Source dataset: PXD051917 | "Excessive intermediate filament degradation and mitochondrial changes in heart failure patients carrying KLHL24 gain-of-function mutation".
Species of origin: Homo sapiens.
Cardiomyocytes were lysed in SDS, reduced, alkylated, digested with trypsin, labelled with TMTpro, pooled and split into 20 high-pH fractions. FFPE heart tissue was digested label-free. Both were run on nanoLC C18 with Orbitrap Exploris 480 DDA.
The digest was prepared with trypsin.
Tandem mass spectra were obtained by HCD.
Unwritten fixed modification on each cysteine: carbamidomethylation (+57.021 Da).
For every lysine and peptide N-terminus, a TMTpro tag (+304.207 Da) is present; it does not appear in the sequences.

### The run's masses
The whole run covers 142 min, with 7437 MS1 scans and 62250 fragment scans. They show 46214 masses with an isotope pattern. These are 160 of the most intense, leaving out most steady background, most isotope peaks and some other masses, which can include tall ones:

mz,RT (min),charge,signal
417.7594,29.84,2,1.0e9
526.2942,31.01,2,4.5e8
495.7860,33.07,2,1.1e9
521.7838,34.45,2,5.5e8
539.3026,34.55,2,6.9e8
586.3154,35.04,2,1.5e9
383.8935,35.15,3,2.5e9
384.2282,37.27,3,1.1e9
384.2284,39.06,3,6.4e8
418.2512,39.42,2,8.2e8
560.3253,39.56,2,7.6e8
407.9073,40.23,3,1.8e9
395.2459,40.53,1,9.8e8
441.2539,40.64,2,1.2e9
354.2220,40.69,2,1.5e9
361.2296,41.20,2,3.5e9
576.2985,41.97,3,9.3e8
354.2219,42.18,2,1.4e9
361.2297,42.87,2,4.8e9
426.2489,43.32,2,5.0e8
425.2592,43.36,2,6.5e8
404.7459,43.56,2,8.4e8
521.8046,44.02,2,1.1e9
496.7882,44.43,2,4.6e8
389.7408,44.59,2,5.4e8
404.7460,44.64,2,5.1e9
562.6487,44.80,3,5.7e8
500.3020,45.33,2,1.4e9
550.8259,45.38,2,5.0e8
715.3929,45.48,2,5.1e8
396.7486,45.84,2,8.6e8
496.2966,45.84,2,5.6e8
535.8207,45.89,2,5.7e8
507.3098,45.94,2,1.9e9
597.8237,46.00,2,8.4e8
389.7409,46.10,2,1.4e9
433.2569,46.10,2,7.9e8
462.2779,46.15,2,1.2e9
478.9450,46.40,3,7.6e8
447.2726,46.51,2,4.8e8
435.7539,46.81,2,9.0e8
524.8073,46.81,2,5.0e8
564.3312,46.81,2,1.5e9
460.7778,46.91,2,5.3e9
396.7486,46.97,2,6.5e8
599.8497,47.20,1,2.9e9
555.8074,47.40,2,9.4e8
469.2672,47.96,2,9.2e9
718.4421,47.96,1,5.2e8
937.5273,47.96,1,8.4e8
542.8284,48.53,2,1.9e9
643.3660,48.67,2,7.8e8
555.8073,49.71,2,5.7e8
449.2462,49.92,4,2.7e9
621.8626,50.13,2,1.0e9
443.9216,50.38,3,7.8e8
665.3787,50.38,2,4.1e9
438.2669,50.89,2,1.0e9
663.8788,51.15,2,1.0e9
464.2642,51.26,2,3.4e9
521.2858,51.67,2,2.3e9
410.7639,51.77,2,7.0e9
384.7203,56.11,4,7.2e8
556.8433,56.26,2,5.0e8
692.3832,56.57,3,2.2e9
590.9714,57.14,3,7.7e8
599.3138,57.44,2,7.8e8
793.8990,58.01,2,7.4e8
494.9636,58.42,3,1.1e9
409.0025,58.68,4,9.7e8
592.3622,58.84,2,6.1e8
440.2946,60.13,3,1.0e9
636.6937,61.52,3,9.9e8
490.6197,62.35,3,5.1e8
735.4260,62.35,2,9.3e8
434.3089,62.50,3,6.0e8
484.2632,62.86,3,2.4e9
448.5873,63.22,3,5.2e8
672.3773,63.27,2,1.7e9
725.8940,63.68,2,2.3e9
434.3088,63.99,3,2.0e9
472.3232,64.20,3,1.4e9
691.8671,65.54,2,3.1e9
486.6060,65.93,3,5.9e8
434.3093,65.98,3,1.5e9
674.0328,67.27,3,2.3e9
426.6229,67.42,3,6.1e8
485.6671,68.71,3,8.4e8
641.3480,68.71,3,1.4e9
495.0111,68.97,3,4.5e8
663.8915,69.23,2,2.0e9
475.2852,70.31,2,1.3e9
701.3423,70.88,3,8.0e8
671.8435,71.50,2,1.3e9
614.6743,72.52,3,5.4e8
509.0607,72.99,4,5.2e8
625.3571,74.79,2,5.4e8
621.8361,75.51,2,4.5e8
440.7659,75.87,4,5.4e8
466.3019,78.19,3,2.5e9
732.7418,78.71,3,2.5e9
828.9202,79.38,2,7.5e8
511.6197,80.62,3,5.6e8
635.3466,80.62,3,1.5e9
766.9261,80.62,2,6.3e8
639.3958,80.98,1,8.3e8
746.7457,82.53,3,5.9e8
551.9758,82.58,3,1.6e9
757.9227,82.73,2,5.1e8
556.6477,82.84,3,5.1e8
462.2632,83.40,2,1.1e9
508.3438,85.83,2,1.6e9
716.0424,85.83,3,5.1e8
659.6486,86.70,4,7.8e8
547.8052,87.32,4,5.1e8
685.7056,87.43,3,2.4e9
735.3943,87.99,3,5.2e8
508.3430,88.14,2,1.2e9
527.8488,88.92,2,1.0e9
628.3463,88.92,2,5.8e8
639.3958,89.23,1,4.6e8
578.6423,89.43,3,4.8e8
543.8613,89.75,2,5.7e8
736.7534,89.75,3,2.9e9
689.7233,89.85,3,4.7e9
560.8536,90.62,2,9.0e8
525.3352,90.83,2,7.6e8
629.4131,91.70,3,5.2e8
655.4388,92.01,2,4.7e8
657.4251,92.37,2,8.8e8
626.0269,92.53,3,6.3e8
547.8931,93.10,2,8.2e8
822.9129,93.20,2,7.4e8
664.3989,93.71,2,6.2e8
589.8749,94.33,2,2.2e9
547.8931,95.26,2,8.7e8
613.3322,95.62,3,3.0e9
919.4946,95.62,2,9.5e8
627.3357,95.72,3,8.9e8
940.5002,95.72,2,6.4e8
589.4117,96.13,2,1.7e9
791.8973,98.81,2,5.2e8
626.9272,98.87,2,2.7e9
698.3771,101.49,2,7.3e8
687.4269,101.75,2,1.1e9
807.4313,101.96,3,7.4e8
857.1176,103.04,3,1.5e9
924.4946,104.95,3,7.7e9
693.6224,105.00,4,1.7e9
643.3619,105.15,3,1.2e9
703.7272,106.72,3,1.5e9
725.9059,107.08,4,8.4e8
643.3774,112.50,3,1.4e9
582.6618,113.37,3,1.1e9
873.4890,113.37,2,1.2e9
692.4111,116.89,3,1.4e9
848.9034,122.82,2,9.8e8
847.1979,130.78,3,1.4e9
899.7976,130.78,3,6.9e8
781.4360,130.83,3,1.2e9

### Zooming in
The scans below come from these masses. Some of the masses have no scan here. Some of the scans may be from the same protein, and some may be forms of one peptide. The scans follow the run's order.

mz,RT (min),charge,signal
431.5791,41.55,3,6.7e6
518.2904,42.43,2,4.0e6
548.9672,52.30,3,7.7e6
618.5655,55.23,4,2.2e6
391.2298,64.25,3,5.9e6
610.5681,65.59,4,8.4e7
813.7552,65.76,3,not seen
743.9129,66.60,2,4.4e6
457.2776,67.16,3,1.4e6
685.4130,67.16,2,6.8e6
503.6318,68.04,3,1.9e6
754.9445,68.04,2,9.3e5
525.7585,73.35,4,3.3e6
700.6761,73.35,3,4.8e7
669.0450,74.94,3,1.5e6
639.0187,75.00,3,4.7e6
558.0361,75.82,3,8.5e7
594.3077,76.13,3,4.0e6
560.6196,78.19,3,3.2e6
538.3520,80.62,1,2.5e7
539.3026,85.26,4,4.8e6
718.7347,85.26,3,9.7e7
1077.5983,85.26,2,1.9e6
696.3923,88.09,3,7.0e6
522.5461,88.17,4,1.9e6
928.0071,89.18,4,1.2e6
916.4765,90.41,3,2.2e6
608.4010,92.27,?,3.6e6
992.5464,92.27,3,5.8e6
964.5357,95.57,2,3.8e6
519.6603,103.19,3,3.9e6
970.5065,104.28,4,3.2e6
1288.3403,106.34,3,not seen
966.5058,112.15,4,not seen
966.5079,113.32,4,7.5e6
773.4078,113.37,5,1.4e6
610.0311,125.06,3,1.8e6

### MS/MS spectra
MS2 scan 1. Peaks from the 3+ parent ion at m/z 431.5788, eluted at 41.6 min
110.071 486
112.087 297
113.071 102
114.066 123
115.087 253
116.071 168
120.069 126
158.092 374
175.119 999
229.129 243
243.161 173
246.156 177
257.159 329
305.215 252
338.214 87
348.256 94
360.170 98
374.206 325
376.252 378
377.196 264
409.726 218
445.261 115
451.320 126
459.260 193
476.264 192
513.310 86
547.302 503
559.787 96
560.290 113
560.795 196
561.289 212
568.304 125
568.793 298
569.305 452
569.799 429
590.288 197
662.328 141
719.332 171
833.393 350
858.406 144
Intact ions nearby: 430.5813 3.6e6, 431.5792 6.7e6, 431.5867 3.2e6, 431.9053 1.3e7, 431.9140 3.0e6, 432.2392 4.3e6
Fragment annotation:
- Imm-R-NH3, 112.09
- y1-NH3, 158.09
- y1, 175.12
- y2-NH3, 229.13
- y2, 246.16
- intact tag, 305.22
- y6 2+, 360.17
- y5, 590.29
- y6, 719.33
- y7-NH3, 858.41
What it could be:
- LRESEQAR [medium, 70%]
- something else [very low, 30%]
Probable second peptide in the scan: RGNDAVMAR, charge 3, m/z 431.91; its peaks: y3 377.20, y4 476.26, y5 547.30, y6 662.33, y8 833.39

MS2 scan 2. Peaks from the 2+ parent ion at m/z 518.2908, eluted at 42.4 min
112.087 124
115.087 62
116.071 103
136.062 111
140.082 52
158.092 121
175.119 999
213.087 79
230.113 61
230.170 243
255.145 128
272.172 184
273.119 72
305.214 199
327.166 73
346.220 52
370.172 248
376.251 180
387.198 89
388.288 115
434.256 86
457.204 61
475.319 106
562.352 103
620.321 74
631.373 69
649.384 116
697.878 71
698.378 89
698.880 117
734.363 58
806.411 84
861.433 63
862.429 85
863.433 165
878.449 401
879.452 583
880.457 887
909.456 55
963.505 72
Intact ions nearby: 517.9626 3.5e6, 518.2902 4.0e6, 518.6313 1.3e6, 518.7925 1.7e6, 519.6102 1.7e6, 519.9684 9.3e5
Fragment annotation:
- Imm-R-NH3, 112.09
- y1-NH3, 158.09
- y1, 175.12
- y2-NH3, 273.12
- intact tag, 305.21
- y3-NH3, 370.17
- b1, 376.25
- y3, 387.20
- y4-NH3, 457.20
- b2, 475.32
- b3, 562.35
- b4-H2O, 631.37
- b4, 649.38
What it could be:
- AVSSPDR [high, 98%]

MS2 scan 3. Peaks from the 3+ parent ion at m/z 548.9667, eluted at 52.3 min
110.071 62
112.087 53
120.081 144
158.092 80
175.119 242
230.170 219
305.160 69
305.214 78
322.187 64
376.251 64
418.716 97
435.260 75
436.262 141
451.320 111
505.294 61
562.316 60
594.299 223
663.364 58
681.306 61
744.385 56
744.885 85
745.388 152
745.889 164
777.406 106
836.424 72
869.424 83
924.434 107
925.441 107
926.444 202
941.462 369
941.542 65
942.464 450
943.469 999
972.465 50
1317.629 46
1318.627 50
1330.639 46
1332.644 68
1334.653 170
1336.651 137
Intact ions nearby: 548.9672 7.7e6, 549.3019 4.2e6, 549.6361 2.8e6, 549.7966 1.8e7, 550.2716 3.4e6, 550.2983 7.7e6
Fragment annotation:
- Imm-R-NH3, 112.09
- intact tag, 305.21
- b4 2+, 418.72
- y1, 451.32
- b4, 836.42
What it could be:
- RMEDETQK [fairly high, 90%]
Probable second peptide in the scan: AEGTNFR, charge 2, m/z 549.80; its peaks: y1 175.12, y2 322.19, b2 505.29, b3 562.32, y5 594.30, b4 663.36, b5 777.41

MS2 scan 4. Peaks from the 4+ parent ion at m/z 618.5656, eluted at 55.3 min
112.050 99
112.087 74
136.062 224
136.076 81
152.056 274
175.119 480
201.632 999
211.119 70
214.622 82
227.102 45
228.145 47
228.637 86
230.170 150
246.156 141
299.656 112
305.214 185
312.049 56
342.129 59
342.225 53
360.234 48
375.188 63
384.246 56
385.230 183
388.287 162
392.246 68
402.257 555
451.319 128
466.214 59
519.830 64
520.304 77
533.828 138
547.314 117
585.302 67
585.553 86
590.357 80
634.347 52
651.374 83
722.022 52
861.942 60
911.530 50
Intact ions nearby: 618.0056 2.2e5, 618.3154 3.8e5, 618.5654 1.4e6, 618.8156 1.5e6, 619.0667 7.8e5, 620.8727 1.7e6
Fragment annotation:
- Imm-R-NH3, 112.09
- y1, 175.12
- y3 2+, 201.63
- internal PE, 227.10
- internal AR, 228.15
- intact tag, 305.21
- internal PED, 342.13
- y5 2+, 375.19
- y3-H2O, 384.25
- y3-NH3, 385.23
- b1, 392.25
- y3, 402.26
- b2, 520.30
- b4 2+, 533.83
- b3, 634.35
- b10 2+, 861.94
What it could be:
- SQNKPEDEADEW[Dioxidation]ARR [fairly high, 85%]
- something else [very low, 15%]

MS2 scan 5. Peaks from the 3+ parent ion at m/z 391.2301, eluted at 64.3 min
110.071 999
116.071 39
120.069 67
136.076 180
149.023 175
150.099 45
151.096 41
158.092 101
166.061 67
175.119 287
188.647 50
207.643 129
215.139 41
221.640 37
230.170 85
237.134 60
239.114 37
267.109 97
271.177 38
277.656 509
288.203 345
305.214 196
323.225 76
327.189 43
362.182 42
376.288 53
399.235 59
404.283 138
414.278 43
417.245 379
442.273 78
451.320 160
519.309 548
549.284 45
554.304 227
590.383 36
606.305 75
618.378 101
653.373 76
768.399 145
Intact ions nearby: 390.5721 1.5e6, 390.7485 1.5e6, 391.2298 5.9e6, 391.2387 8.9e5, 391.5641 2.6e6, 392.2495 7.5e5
Fragment annotation:
- Imm-H, 110.07
- y1-NH3, 158.09
- y1, 175.12
- internal VH, 237.13
- internal HE-CO, 239.11
- internal HE, 267.11
- y2-NH3, 271.18
- y4 2+, 277.66
- y2, 288.20
- intact tag, 305.21
- y5 2+, 327.19
- a1, 376.29
- y3-H2O, 399.24
- b1, 404.28
- y3, 417.25
- b2, 519.31
- y4, 554.30
- a3, 590.38
- b3, 618.38
- y5, 653.37
- y6, 768.40
What it could be:
- VDVHELR [high, 99%]

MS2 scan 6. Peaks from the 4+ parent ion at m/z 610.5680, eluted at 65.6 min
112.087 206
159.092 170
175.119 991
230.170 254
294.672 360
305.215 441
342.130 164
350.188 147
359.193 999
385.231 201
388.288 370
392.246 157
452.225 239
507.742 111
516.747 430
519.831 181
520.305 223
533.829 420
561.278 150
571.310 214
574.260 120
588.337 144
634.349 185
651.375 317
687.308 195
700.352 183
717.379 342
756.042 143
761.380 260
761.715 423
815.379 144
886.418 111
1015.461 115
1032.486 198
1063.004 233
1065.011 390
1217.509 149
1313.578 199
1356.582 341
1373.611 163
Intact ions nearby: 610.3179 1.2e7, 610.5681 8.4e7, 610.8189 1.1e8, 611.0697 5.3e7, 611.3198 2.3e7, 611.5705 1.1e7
Compared with scan 4, the neutral mass is about 31.99 Da lighter. Shared peaks include scan 4's b1, b2, b3, b4 2+ and y1. Shifted by that mass, divided by the ion's charge: scan 4's y5 2+ to 359.19.
Fragment annotation:
- Imm-R-NH3, 112.09
- Imm-W, 159.09
- y1, 175.12
- y4 2+, 294.67
- intact tag, 305.22
- internal PED, 342.13
- y5-H2O 2+, 350.19
- y5 2+, 359.19
- y3-NH3, 385.23
- b1, 392.25
- y7 2+, 452.23
- y8-H2O 2+, 507.74
- y8 2+, 516.75
- b2, 520.31
- b4 2+, 533.83
- y4-NH3, 571.31
- y9 2+, 574.26
- y4, 588.34
- b3, 634.35
- y11 2+, 687.31
- y5-NH3, 700.35
- y5, 717.38
- y6-NH3, 815.38
- y7-NH3, 886.42
- y8-NH3, 1015.46
- y8, 1032.49
- y11-NH3, 1356.58
- y11, 1373.61
What it could be:
- SQNKPEDEADEWARR [high, 99%]

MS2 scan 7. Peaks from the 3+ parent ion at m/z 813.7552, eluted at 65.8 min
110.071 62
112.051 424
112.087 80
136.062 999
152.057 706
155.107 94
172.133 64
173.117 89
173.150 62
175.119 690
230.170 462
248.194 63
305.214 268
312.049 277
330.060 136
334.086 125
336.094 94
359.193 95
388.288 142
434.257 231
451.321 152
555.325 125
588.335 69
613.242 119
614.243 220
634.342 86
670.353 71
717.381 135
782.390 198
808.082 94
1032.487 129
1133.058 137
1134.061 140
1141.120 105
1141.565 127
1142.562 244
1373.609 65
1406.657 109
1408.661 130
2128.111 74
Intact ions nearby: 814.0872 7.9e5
The same neutral mass as scan 6, at another charge and at about the same time. The peaks in common include that scan's b3, y1, y4, y5, y5 2+, y8 and y11.
Fragment annotation:
- Imm-R-NH3, 112.09
- y1, 175.12
- intact tag, 305.21
- y5 2+, 359.19
- y4, 588.34
- b3, 634.34
- y5, 717.38
- precursor-NH3 3+, 808.08
- y8, 1032.49
- y11, 1373.61
What it could be:
- SQNKPEDEADEWARR [fairly high, 90%]

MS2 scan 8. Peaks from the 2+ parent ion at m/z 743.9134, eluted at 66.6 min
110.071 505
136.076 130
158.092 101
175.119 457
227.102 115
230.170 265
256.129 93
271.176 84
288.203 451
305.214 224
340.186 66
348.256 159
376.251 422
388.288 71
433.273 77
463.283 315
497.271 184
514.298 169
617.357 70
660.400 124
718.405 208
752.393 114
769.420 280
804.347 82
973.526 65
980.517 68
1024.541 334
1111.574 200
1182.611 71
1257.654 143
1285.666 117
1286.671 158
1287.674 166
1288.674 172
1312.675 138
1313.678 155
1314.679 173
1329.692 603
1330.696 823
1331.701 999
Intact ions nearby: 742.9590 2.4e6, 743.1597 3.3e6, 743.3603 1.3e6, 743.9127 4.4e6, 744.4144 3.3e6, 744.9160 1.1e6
Fragment annotation:
- y1-NH3, 158.09
- y1, 175.12
- internal PGT, 256.13
- y2-NH3, 271.18
- y2, 288.20
- intact tag, 305.21
- internal PEL, 340.19
- a1, 348.26
- b1, 376.25
- b2, 463.28
- y4-NH3, 497.27
- y4, 514.30
- b4, 617.36
- b5, 718.41
- y7-NH3, 752.39
- y7, 769.42
- b8, 973.53
- y10, 1024.54
- y11, 1111.57
What it could be:
- ASPGTPGTPELR [high, 99%]

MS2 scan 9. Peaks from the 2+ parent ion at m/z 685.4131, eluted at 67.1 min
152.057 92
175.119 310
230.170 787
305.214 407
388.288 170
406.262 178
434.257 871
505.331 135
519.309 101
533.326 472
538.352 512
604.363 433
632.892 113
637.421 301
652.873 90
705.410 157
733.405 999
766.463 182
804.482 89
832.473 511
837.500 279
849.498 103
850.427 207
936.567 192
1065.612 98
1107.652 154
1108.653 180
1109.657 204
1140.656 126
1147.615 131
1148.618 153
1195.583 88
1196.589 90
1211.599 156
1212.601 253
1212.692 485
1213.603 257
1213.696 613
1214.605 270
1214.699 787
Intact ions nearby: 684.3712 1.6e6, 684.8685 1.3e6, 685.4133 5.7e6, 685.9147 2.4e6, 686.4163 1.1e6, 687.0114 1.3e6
Fragment annotation:
- intact tag, 305.21
- a1, 406.26
- b1, 434.26
- a2, 505.33
- b2, 533.33
- y2, 538.35
- b3, 604.36
- b6 2+, 632.89
- y3, 637.42
- a4, 705.41
- b4, 733.41
- y4, 766.46
- a5, 804.48
- b5, 832.47
- y5, 837.50
- y6, 936.57
What it could be:
- EVAEVKS [fairly high, 90%]

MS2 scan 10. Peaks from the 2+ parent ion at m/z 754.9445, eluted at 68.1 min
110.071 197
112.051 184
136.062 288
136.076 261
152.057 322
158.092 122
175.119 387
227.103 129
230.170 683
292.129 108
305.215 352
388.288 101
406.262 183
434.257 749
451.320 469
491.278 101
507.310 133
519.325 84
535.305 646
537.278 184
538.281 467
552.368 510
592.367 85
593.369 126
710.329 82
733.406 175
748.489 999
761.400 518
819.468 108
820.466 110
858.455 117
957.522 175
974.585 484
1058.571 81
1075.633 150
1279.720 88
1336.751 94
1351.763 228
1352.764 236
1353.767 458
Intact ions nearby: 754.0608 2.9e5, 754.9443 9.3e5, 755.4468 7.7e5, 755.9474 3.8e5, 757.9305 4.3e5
Fragment annotation:
- internal PE, 227.10
- intact tag, 305.22
- a1, 406.26
- b1, 434.26
- y1, 451.32
- a2, 507.31
- b2, 535.31
- y2, 552.37
- a4, 733.41
- y4, 748.49
- b4, 761.40
- b5, 858.46
- b6, 957.52
- y6, 974.59
- b7, 1058.57
- y7, 1075.63
What it could be:
- ETPEPVTK [high, 99%]

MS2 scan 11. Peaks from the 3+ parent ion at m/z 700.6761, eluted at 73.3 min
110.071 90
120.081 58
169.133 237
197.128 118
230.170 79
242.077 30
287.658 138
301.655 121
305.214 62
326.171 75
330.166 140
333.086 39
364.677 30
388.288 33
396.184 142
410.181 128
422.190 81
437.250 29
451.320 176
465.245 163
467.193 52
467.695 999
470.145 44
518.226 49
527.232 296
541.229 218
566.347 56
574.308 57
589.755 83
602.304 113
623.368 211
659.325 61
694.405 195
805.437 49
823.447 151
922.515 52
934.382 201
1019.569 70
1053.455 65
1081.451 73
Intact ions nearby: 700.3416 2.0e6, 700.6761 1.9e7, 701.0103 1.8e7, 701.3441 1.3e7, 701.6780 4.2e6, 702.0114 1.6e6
Fragment annotation:
- Imm-H, 110.07
- Imm-F, 120.08
- internal PV-CO, 169.13
- internal PV, 197.13
- b2 2+, 301.66
- intact tag, 305.21
- internal PVE, 326.17
- b3 2+, 330.17
- internal GCD, 333.09
- b4 2+, 410.18
- a1, 437.25
- y1, 451.32
- b1, 465.25
- b5 2+, 467.70
- internal HGCD, 470.15
- b6 2+, 541.23
- y2, 566.35
- a2, 574.31
- b7 2+, 589.76
- b2, 602.30
- y3, 623.37
- b3, 659.33
- y4, 694.41
- y5-H2O, 805.44
- y5, 823.45
- y6, 922.52
- b5, 934.38
- y7, 1019.57
- a6, 1053.46
- b6, 1081.45
What it could be:
- CHGCDFPVEAGDK [high, 99%]

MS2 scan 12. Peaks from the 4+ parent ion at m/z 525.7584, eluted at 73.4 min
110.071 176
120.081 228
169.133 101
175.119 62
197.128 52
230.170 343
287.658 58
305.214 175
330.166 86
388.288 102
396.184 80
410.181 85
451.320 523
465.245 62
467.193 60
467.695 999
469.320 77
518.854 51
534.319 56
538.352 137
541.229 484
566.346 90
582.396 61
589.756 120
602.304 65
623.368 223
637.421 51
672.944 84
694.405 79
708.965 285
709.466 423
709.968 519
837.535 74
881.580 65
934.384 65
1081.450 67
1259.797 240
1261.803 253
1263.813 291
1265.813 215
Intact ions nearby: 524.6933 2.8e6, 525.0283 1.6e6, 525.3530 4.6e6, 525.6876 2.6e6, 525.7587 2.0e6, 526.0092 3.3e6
Same neutral mass as scan 11, in a different charge state and at about the same time. The peaks in common include scan 11's b5 2+, b6, b6 2+, b7 2+, y1, y2, y3 and y4.
Fragment annotation:
- Imm-H, 110.07
- Imm-F, 120.08
- internal PV-CO, 169.13
- internal PV, 197.13
- intact tag, 305.21
- b3 2+, 330.17
- b4 2+, 410.18
- y1, 451.32
- b1, 465.25
- b5 2+, 467.70
- b6 2+, 541.23
- y2, 566.35
- b7 2+, 589.76
- b2, 602.30
- y3, 623.37
- y4, 694.41
- b5, 934.38
- b6, 1081.45
What it could be:
- CHGCDFPVEAGDK [high, 99%]

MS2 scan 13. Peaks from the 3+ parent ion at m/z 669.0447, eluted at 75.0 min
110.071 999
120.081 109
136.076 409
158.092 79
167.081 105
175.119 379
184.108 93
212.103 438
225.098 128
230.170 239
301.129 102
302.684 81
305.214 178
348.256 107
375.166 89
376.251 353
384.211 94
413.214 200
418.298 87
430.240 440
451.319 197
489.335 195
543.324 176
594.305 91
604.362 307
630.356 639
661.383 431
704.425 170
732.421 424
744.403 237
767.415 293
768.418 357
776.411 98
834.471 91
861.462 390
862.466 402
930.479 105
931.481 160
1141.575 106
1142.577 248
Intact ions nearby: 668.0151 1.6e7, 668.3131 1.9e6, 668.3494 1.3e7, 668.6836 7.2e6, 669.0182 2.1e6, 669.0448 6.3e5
Fragment annotation:
- Imm-H, 110.07
- intact tag, 305.21
- a1, 348.26
- b1, 376.25
- y1, 451.32
- b4, 661.38
- b5, 776.41
What it could be:
- AGEVDVEQHTLAK [fairly high, 90%]

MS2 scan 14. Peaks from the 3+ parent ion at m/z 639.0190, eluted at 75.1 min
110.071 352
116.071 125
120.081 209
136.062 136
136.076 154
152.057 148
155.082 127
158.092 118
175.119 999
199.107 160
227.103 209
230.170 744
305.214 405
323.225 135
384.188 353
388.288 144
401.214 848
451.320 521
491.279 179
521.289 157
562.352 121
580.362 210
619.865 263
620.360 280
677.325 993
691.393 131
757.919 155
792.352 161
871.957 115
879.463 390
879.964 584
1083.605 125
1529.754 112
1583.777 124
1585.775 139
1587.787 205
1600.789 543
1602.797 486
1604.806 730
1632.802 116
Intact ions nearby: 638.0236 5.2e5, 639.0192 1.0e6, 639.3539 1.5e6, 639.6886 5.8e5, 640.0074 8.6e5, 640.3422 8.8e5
Fragment annotation:
- Imm-F, 120.08
- y1-NH3, 158.09
- y1, 175.12
- intact tag, 305.21
- y3-NH3, 384.19
- y3, 401.21
- b2, 521.29
- b5 2+, 562.35
- b6 2+, 619.87
- b3, 620.36
- y5, 677.33
- b4, 691.39
- b8 2+, 757.92
- y6, 792.35
What it could be:
- SEVAKDFEPER [high, 99%]

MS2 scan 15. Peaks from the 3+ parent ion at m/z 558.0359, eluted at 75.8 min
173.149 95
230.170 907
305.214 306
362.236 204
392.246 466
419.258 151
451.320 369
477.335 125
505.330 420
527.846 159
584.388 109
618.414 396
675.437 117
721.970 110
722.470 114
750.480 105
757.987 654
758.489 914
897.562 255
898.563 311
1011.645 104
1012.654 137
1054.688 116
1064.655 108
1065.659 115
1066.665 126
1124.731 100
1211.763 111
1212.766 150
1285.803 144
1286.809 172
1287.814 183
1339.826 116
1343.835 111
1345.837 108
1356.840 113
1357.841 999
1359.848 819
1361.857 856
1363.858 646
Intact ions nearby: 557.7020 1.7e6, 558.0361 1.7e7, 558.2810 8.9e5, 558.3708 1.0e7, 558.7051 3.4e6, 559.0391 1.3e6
Fragment annotation:
- intact tag, 305.21
- b1, 392.25
- y1, 451.32
- a2, 477.34
- b2, 505.33
- y4 2+, 527.85
- y5 2+, 584.39
- b3, 618.41
- b4, 675.44
- y4, 1054.69
What it could be:
- SILGNKK [high, 99%]

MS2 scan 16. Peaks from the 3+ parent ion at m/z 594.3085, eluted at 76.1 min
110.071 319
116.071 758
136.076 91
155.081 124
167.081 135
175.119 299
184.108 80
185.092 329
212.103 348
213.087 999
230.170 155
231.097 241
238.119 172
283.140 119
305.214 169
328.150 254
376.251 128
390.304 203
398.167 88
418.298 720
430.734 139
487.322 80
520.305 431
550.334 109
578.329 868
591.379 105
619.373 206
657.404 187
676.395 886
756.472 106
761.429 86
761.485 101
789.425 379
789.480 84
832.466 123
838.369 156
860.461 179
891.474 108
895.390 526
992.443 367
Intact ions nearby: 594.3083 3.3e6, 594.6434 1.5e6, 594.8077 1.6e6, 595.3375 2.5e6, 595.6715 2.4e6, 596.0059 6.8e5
Fragment annotation:
- Imm-Y, 136.08
- y1, 175.12
- internal PGG, 212.10
- internal PGGA, 283.14
- intact tag, 305.21
- b1, 376.25
- internal PGGAD, 398.17
- b3, 520.31
- a4, 591.38
- b4, 619.37
- b5, 676.40
- a6, 761.49
- b6, 789.48
- y7, 838.37
- y8, 895.39
- y9, 992.44
What it could be:
- ASGVGLPGGADYQER [high, 99%]

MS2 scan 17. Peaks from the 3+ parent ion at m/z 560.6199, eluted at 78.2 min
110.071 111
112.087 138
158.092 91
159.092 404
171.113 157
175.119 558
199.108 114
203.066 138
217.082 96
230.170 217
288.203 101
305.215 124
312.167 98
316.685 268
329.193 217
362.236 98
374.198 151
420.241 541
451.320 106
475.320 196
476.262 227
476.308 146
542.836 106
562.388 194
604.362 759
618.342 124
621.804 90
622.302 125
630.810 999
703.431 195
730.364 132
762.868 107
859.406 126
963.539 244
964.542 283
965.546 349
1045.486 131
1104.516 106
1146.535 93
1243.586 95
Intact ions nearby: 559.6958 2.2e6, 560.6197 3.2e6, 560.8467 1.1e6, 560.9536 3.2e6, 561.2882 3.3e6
Fragment annotation:
- Imm-R-NH3, 112.09
- y1-NH3, 158.09
- Imm-W, 159.09
- internal PT-CO, 171.11
- y1, 175.12
- internal PT, 199.11
- intact tag, 305.22
- y3-NH3, 312.17
- y5 2+, 316.69
- y3, 329.19
- y6 2+, 374.20
- b1, 420.24
- y4, 476.26
- b3, 618.34
- y10-H2O 2+, 621.80
- y10-NH3 2+, 622.30
- y10 2+, 630.81
- y6-NH3, 730.36
- y7-NH3, 859.41
- y8-NH3, 1045.49
- y9-NH3, 1146.54
- y10-NH3, 1243.59
What it could be:
- DPTWEDRFPGR [high, 99%]

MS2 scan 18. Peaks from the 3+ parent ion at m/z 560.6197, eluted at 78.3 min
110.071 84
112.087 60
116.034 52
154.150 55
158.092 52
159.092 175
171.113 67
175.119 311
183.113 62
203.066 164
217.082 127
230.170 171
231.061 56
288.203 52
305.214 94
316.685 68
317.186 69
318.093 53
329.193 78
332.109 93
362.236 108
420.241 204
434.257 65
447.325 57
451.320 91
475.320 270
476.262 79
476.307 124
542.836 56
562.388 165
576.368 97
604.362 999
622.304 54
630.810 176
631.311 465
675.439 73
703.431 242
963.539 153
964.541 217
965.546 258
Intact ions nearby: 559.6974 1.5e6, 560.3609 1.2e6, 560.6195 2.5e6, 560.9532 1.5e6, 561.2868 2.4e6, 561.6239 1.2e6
Same precursor as scan 17 and at about the same time. The peaks in common include scan 17's b1, y1, y3, y4, y5 2+ and y10 2+.
Fragment annotation:
- Imm-R-NH3, 112.09
- y1-NH3, 158.09
- Imm-W, 159.09
- y1, 175.12
- intact tag, 305.21
- y5 2+, 316.69
- y3, 329.19
- b1, 420.24
- y4, 476.26
- y10 2+, 630.81
What it could be:
- DPTWEDRFPGR [high, 99%]

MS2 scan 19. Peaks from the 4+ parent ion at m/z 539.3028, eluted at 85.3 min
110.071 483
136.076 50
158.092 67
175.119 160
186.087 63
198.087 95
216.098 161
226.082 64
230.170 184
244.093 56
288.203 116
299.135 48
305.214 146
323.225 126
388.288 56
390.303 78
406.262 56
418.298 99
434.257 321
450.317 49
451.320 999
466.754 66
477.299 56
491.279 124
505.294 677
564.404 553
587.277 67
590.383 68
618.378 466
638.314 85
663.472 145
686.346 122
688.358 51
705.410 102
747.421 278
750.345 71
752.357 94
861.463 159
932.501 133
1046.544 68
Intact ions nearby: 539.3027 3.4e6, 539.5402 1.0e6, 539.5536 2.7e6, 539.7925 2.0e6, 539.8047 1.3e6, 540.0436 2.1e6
Fragment annotation:
- internal NA-CO, 158.09
- internal NA, 186.09
- internal NT-H2O, 198.09
- internal NT, 216.10
- internal EN-H2O, 226.08
- internal EN, 244.09
- intact tag, 305.21
- a1, 406.26
- b1, 434.26
- y1, 451.32
- a2, 477.30
- b2, 505.29
- y2, 564.40
- a3, 590.38
- b3, 618.38
- y3, 663.47
- b4, 747.42
- b5, 861.46
- b6, 932.50
- b7, 1046.54
What it could be:
- EALENANTNTEVLK [high, 99%]

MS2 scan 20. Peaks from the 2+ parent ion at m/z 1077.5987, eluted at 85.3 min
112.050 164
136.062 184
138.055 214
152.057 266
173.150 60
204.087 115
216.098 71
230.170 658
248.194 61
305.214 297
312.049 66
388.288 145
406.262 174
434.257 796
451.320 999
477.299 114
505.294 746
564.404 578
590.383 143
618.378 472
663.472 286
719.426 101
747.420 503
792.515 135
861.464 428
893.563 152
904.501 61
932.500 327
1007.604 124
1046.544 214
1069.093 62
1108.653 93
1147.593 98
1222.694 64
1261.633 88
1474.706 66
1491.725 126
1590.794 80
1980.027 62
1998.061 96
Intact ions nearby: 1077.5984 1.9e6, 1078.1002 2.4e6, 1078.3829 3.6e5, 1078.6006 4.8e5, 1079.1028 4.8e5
The same neutral mass as scan 19, in a different charge state and at about the same time. The peaks in common include scan 19's b3, b4, b5, b6, b7, y1, y2 and y3.
Fragment annotation:
- internal NT, 216.10
- intact tag, 305.21
- a1, 406.26
- b1, 434.26
- y1, 451.32
- a2, 477.30
- b2, 505.29
- y2, 564.40
- a3, 590.38
- b3, 618.38
- y3, 663.47
- a4, 719.43
- b4, 747.42
- y4, 792.52
- b5, 861.46
- y5, 893.56
- a6, 904.50
- b6, 932.50
- y6, 1007.60
- b7, 1046.54
- precursor-NH3 2+, 1069.09
- y7, 1108.65
- b8, 1147.59
- y8, 1222.69
- b9, 1261.63
- b11-NH3, 1474.71
- b11, 1491.73
- b12, 1590.79
What it could be:
- EALENANTNTEVLK [high, 99%]

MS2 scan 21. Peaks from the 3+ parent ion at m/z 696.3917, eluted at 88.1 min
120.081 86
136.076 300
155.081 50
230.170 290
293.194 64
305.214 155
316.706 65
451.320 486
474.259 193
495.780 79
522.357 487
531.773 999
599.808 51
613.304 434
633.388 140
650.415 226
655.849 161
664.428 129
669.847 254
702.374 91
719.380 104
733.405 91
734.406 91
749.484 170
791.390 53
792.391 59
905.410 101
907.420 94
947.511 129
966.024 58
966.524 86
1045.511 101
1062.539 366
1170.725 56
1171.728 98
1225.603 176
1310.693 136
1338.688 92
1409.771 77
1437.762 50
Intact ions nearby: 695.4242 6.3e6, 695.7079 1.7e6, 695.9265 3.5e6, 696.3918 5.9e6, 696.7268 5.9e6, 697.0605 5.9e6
Fragment annotation:
- Imm-Y, 136.08
- intact tag, 305.21
- y1, 451.32
- b5 2+, 474.26
- y2, 522.36
- b6 2+, 531.77
- b7 2+, 613.30
- y3-NH3, 633.39
- y3, 650.42
- b8 2+, 669.85
- b3-NH3, 702.37
- b9 2+, 719.38
- y4, 749.48
- b5, 947.51
- b6-NH3, 1045.51
- b6, 1062.54
- b7, 1225.60
- a8, 1310.69
- b8, 1338.69
- b9, 1437.76
What it could be:
- EREIDDYIVQAK [high, 99%]

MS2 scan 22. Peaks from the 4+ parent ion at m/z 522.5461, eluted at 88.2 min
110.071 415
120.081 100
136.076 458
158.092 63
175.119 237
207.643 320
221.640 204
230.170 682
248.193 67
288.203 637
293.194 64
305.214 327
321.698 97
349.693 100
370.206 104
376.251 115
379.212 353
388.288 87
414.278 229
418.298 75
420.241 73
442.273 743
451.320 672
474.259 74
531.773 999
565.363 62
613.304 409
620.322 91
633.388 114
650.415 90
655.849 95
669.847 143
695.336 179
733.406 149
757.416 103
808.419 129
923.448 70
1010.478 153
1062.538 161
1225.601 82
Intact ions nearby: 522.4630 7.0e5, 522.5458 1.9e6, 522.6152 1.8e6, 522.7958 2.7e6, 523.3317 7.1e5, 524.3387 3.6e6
Same neutral mass as scan 21, at another charge and at about the same time. Recurring here: that scan's b5 2+, b6, b6 2+, b7, b7 2+, b8 2+, y1 and y3.
Fragment annotation:
- Imm-Y, 136.08
- intact tag, 305.21
- y1, 451.32
- b5 2+, 474.26
- b6 2+, 531.77
- b7 2+, 613.30
- y3-NH3, 633.39
- y3, 650.42
- b8 2+, 669.85
- b6, 1062.54
- b7, 1225.60
What it could be:
- EREIDDYIVQAK [high, 99%]
Probable second peptide in the scan: HISDLYEDLR, charge 3, m/z 522.28; its peaks: y1 175.12, y2 288.20, y5 695.34, b4 757.42, y6 808.42, y7 923.45, y8 1010.48

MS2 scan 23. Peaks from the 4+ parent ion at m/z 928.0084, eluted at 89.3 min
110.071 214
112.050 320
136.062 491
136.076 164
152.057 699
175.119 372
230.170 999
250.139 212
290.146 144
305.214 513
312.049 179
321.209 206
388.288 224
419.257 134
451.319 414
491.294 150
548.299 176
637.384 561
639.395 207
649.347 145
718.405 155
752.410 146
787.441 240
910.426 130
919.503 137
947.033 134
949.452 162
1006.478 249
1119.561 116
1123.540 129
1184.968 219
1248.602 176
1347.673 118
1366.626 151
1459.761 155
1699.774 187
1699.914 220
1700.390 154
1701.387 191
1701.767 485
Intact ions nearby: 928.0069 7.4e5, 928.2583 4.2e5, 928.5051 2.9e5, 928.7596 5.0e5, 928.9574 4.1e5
Fragment annotation:
- Imm-Y, 136.08
- intact tag, 305.21
- b1, 419.26
- y1, 451.32
- b2, 548.30
- y3, 637.38
- b3, 649.35
- y4, 752.41
- y8 2+, 787.44
- b13 2+, 947.03
- b7, 949.45
- b8, 1006.48
- b9, 1119.56
- b10, 1248.60
- b11, 1347.67
What it could be:
- NETGGGEGIEVLKNEPYEKDGEK [high, 99%]

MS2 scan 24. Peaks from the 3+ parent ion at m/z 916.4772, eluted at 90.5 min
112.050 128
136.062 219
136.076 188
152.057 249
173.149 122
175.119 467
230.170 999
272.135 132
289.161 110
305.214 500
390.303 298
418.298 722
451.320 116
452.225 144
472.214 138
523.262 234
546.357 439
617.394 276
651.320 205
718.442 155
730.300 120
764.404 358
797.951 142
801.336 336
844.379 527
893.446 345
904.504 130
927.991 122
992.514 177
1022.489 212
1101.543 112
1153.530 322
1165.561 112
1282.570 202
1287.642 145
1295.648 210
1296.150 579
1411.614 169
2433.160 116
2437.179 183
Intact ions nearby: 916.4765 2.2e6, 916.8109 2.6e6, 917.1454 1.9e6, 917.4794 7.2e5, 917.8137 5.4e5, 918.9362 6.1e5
Fragment annotation:
- Imm-Y, 136.08
- y1, 175.12
- y2-NH3, 272.14
- y2, 289.16
- intact tag, 305.21
- a1, 390.30
- b1, 418.30
- y3, 452.23
- y4, 523.26
- b2, 546.36
- b3, 617.39
- y5, 651.32
- b4, 718.44
- y6, 764.40
- b9 2+, 797.95
- y7, 893.45
- b6, 904.50
- b11 2+, 927.99
- b12 2+, 992.51
- y8, 1022.49
- y16 2+, 1101.54
- y9, 1153.53
- y17 2+, 1165.56
- y10, 1282.57
- y11, 1411.61
What it could be:
- LQATGEKEEMEELQAYNR [high, 99%]

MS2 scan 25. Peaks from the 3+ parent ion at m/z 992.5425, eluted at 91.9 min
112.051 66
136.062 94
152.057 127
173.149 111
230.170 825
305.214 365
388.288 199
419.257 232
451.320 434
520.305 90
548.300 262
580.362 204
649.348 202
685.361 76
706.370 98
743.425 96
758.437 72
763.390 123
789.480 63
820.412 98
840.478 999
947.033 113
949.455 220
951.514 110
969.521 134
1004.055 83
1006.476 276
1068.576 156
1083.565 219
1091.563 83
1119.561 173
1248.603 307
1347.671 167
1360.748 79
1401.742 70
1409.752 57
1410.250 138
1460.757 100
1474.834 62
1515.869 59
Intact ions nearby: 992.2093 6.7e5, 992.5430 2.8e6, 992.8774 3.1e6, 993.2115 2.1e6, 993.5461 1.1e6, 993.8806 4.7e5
Against scan 23, this peptide measures about 733.40 Da lighter. Recurring here: that scan's b3, b7, b8, b9, b10, b11, b13 2+ and y1.
Fragment annotation:
- intact tag, 305.21
- b1, 419.26
- y1, 451.32
- a2, 520.31
- b2, 548.30
- y2, 580.36
- b3, 649.35
- b4, 706.37
- y3, 743.43
- y7 2+, 758.44
- b5, 763.39
- internal LKNE, 789.48
- b6, 820.41
- y4, 840.48
- b13 2+, 947.03
- b7, 949.46
- y5-H2O, 951.51
- y5, 969.52
- b14 2+, 1004.06
- b8, 1006.48
- b15 2+, 1068.58
- y6, 1083.57
- a9, 1091.56
- b9, 1119.56
- b10, 1248.60
- b11, 1347.67
- b12, 1460.76
- y7, 1515.87
What it could be:
- NETGGGEGIEVLKNEPYEK [high, 99%]

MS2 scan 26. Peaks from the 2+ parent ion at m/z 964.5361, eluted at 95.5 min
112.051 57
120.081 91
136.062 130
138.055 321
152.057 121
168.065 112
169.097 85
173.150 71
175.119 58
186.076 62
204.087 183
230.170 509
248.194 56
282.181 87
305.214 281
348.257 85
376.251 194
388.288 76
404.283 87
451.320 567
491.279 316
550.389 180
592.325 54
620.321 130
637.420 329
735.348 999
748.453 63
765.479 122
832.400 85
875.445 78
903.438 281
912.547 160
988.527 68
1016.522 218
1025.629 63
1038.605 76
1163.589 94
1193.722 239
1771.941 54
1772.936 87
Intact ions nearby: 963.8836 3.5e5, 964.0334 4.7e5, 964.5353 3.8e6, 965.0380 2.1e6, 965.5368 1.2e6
Fragment annotation:
- Imm-F, 120.08
- internal PA, 169.10
- internal PAL, 282.18
- intact tag, 305.21
- a1, 348.26
- b1, 376.25
- y1, 451.32
- b2, 491.28
- y2, 550.39
- a3, 592.33
- b3, 620.32
- y3, 637.42
- b4, 735.35
- y4-NH3, 748.45
- y4, 765.48
- b5, 832.40
- a6, 875.45
- b6, 903.44
- y5, 912.55
- a7, 988.53
- b7, 1016.52
- y6, 1025.63
- b8, 1163.59
- y8, 1193.72
What it could be:
- ADEDPALFQSVK [high, 99%]

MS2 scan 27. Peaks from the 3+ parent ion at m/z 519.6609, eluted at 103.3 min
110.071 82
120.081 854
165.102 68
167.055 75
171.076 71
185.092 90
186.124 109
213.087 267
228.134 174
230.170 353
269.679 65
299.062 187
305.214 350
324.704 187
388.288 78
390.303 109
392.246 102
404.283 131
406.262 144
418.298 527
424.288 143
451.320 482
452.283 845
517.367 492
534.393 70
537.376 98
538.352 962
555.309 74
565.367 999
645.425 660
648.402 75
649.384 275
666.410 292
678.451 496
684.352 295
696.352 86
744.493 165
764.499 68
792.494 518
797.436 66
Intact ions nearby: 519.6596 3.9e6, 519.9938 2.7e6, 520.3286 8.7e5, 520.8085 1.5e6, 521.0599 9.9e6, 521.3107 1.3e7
Fragment annotation:
- Imm-F, 120.08
- internal VQ, 228.13
- y2 2+, 269.68
- intact tag, 305.21
- y3-H2O 2+, 324.70
- a1, 390.30
- b1, 418.30
- y1, 451.32
- b2, 517.37
- y2, 538.35
- b3, 645.43
- y3-H2O, 648.40
- y3-NH3, 649.38
- y3, 666.41
- b4, 744.49
What it could be:
- LVQVFQSK [high, 98%]

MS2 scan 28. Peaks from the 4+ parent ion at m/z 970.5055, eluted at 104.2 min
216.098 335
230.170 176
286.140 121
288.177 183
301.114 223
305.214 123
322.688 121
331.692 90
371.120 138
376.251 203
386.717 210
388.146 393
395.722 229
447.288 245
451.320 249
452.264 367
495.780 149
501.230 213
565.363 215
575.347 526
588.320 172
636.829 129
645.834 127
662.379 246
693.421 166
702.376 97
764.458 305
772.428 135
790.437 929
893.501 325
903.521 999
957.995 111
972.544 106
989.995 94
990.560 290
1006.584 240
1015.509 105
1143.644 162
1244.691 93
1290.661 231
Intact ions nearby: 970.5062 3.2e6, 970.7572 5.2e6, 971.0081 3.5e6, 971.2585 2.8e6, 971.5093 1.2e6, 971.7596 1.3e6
Fragment annotation:
- internal QS, 216.10
- internal GDL, 286.14
- internal QGD, 301.11
- intact tag, 305.21
- b1, 376.25
- internal SQGD, 388.15
- b2, 447.29
- y1, 451.32
- y2, 565.36
- b3, 575.35
- b4, 662.38
- y3, 693.42
- y4, 764.46
- b5-H2O, 772.43
- b5, 790.44
- y5, 893.50
- b6, 903.52
- y15-CH4SO 2+, 958.00
- b7-H2O, 972.54
- y15 2+, 990.00
- b7, 990.56
- y6, 1006.58
- y7, 1143.64
- y8, 1244.69
- b10, 1290.66
What it could be:
- AAQSQLSQGDLVVAIDGVNTDTM[Oxidation]THLEAQNK [high, 99%]

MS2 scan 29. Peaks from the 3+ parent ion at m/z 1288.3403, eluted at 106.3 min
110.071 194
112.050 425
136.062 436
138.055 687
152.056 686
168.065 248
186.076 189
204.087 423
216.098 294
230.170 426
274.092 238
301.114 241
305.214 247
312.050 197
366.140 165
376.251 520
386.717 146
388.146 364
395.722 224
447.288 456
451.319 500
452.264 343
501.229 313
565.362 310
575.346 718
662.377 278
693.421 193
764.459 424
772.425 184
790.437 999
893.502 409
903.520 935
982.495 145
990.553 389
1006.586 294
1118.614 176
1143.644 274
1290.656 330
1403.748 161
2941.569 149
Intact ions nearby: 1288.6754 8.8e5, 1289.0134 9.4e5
Relative to scan 28, this peptide measures about 15.99 Da lighter. Recurring here: scan 28's b10, y1, y2, y3, y4, y5, y6 and y7.
Fragment annotation:
- Imm-H, 110.07
- internal QS, 216.10
- internal QGD, 301.11
- intact tag, 305.21
- b1, 376.25
- internal SQGD, 388.15
- b2, 447.29
- y1, 451.32
- y2, 565.36
- b3, 575.35
- b4, 662.38
- y3, 693.42
- y4, 764.46
- b5-H2O, 772.43
- b5, 790.44
- y5, 893.50
- b6, 903.52
- b7, 990.55
- y6, 1006.59
- b8, 1118.61
- y7, 1143.64
- b10, 1290.66
- b11, 1403.75
What it could be:
- AAQSQLSQGDLVVAIDGVNTDTMTHLEAQNK [high, 99%]

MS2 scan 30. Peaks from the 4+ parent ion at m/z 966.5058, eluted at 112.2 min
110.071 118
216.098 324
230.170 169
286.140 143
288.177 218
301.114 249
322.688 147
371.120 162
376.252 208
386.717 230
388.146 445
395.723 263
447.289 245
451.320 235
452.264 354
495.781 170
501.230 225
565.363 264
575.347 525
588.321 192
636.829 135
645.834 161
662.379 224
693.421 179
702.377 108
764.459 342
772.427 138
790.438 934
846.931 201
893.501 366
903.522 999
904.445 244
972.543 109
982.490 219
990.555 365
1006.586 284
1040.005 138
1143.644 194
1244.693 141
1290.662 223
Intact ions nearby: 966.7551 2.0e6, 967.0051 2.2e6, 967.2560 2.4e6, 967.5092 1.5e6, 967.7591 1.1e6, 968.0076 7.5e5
Same neutral mass as scan 29, in a different charge state, but 6 min later. Shared peaks include scan 29's b10, y1, y2, y3, y4, y5, y6 and y7.
Fragment annotation:
- Imm-H, 110.07
- internal QS, 216.10
- internal GDL, 286.14
- internal QGD, 301.11
- b1, 376.25
- internal SQGD, 388.15
- b2, 447.29
- y1, 451.32
- y2, 565.36
- b3, 575.35
- b4, 662.38
- y3, 693.42
- y4, 764.46
- b5-H2O, 772.43
- b5, 790.44
- y12 2+, 846.93
- y5, 893.50
- b6, 903.52
- b7-H2O, 972.54
- b7, 990.56
- y6, 1006.59
- y7, 1143.64
- y8, 1244.69
- b10, 1290.66
What it could be:
- AAQSQLSQGDLVVAIDGVNTDTMTHLEAQNK [high, 99%]

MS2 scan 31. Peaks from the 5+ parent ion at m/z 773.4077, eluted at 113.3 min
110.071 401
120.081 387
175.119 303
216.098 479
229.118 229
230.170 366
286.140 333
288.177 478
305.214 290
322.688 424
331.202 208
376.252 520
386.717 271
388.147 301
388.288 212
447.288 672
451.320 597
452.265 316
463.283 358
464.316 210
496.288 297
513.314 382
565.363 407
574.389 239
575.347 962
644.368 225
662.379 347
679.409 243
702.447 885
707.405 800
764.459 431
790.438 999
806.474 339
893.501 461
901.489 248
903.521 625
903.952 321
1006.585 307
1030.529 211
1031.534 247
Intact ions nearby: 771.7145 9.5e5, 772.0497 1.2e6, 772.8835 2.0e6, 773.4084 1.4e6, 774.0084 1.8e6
Same neutral mass as scan 29, at another charge, but 7 min later. The peaks in common include scan 29's b4, b5, b6, y1, y2, y4, y5 and y6.
Fragment annotation:
- Imm-H, 110.07
- internal QS, 216.10
- internal DL, 229.12
- internal GDL, 286.14
- intact tag, 305.21
- b1, 376.25
- internal SQGD, 388.15
- b2, 447.29
- y1, 451.32
- y2, 565.36
- b3, 575.35
- b4-H2O, 644.37
- b4, 662.38
- y4, 764.46
- b5, 790.44
- y5, 893.50
- b6, 903.52
- y13 2+, 903.95
- y6, 1006.59
What it could be:
- AAQSQLSQGDLVVAIDGVNTDTMTHLEAQNK [fairly high, 90%]
Probable second peptide in the scan: ASPFVEGEDAQFTCTIEGAPYPQIR, charge 4, m/z 772.63; its peaks: y1 175.12, b2 463.28, y4 513.31, b4 707.41, b5 806.47, y8 901.49, y9 1030.53

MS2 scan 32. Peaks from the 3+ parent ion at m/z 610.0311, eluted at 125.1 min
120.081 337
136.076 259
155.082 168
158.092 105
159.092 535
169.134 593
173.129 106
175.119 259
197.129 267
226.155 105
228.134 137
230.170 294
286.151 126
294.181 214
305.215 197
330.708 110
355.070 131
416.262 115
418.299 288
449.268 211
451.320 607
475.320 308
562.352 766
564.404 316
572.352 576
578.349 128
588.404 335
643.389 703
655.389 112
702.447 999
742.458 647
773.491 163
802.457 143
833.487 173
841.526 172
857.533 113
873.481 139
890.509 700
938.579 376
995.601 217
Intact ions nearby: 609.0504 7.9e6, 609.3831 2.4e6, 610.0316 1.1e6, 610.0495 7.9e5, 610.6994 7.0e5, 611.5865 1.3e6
Fragment annotation:
- internal GP, 155.08
- y1-NH3, 158.09
- internal PV-CO, 169.13
- y1, 175.12
- internal PV, 197.13
- internal LN, 228.13
- y3-NH3, 286.15
- intact tag, 305.22
- y4, 416.26
- b1, 418.30
- b2, 475.32
- y6, 572.35
- b3, 588.40
- y7, 643.39
- b4, 702.45
- y8, 742.46
- b5, 833.49
- y9, 841.53
- b6-NH3, 873.48
- b6, 890.51
- y10, 938.58
- y11, 995.60
What it could be:
- IGLNMGPVVAGVIGAR [high, 99%]

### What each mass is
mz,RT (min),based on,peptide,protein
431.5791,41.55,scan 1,LRESEQAR (uncertain),"ARHGEF2, if the peptide is right"
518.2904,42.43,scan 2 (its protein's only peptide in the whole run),AVSSPDR,BTN2A1 (rests on one peptide)
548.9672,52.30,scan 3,RMEDETQK,PITPNB
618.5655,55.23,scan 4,SQNKPEDEADEW[Dioxidation]ARR,LDB3
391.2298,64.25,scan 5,VDVHELR,SLC25A23
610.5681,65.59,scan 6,SQNKPEDEADEWARR,LDB3
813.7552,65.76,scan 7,SQNKPEDEADEWARR,LDB3
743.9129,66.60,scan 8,ASPGTPGTPELR,LDB3
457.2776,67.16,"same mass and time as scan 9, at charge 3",EVAEVKS,LETM1
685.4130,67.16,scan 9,EVAEVKS,LETM1
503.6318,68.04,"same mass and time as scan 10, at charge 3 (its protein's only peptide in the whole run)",ETPEPVTK,C3orf38 (rests on one peptide)
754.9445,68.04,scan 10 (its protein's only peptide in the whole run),ETPEPVTK,C3orf38 (rests on one peptide)
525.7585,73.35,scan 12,CHGCDFPVEAGDK,LDB3
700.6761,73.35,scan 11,CHGCDFPVEAGDK,LDB3
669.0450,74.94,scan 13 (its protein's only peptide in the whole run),AGEVDVEQHTLAK,CCNB2 (rests on one peptide)
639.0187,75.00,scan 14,SEVAKDFEPER,LETM1
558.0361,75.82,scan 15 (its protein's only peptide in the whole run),SILGNKK,ZNF132 (rests on one peptide)
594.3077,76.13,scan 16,ASGVGLPGGADYQER,a variant or close relative of LDB3
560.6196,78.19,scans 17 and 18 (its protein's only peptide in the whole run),DPTWEDRFPGR,RETSAT (rests on one peptide)
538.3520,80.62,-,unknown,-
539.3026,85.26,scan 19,EALENANTNTEVLK,CHMP4B
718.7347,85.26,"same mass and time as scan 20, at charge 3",EALENANTNTEVLK,CHMP4B
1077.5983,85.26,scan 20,EALENANTNTEVLK,CHMP4B
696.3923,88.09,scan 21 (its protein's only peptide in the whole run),EREIDDYIVQAK,REEP3 (rests on one peptide)
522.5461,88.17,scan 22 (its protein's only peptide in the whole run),EREIDDYIVQAK,REEP3 (rests on one peptide)
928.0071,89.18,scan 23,NETGGGEGIEVLKNEPYEKDGEK,PITPNB
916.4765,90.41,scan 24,LQATGEKEEMEELQAYNR,ADCY6
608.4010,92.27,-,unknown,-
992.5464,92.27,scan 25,NETGGGEGIEVLKNEPYEK,PITPNB
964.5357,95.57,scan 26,ADEDPALFQSVK,PITPNB
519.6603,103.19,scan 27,LVQVFQSK,ADCY6
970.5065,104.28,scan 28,AAQSQLSQGDLVVAIDGVNTDTM[Oxidation]THLEAQNK,LDB3
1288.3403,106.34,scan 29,AAQSQLSQGDLVVAIDGVNTDTMTHLEAQNK,LDB3
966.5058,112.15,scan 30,AAQSQLSQGDLVVAIDGVNTDTMTHLEAQNK,LDB3
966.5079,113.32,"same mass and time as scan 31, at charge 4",AAQSQLSQGDLVVAIDGVNTDTMTHLEAQNK,LDB3
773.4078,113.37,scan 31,AAQSQLSQGDLVVAIDGVNTDTMTHLEAQNK,LDB3
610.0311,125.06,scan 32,IGLNMGPVVAGVIGAR,ADCY6

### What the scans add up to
- Scans 3, 23, 25 and 26: 4 peptides of Phosphatidylinositol transfer protein beta isoform (PITPNB, P48739). These scans cover residues 32-54, 156-167 and 245-252 of its 271 residues.
- Scans 4, 6, 7, 8, 11, 12, 16, 28, 29, 30 and 31: 5 peptides of LIM domain-binding protein 3 (LDB3, O75112) or of its close relatives.
- Scans 9 and 14: 2 peptides of Mitochondrial proton/calcium exchanger protein (LETM1, O95202). These scans cover residues 489-499 and 733-739 of its 739 residues.
- Scans 24, 27 and 32: 3 peptides of Adenylate cyclase type 6 (ADCY6, O43306). These scans cover residues 122-129, 928-945 and 1085-1100 of its 1168 residues.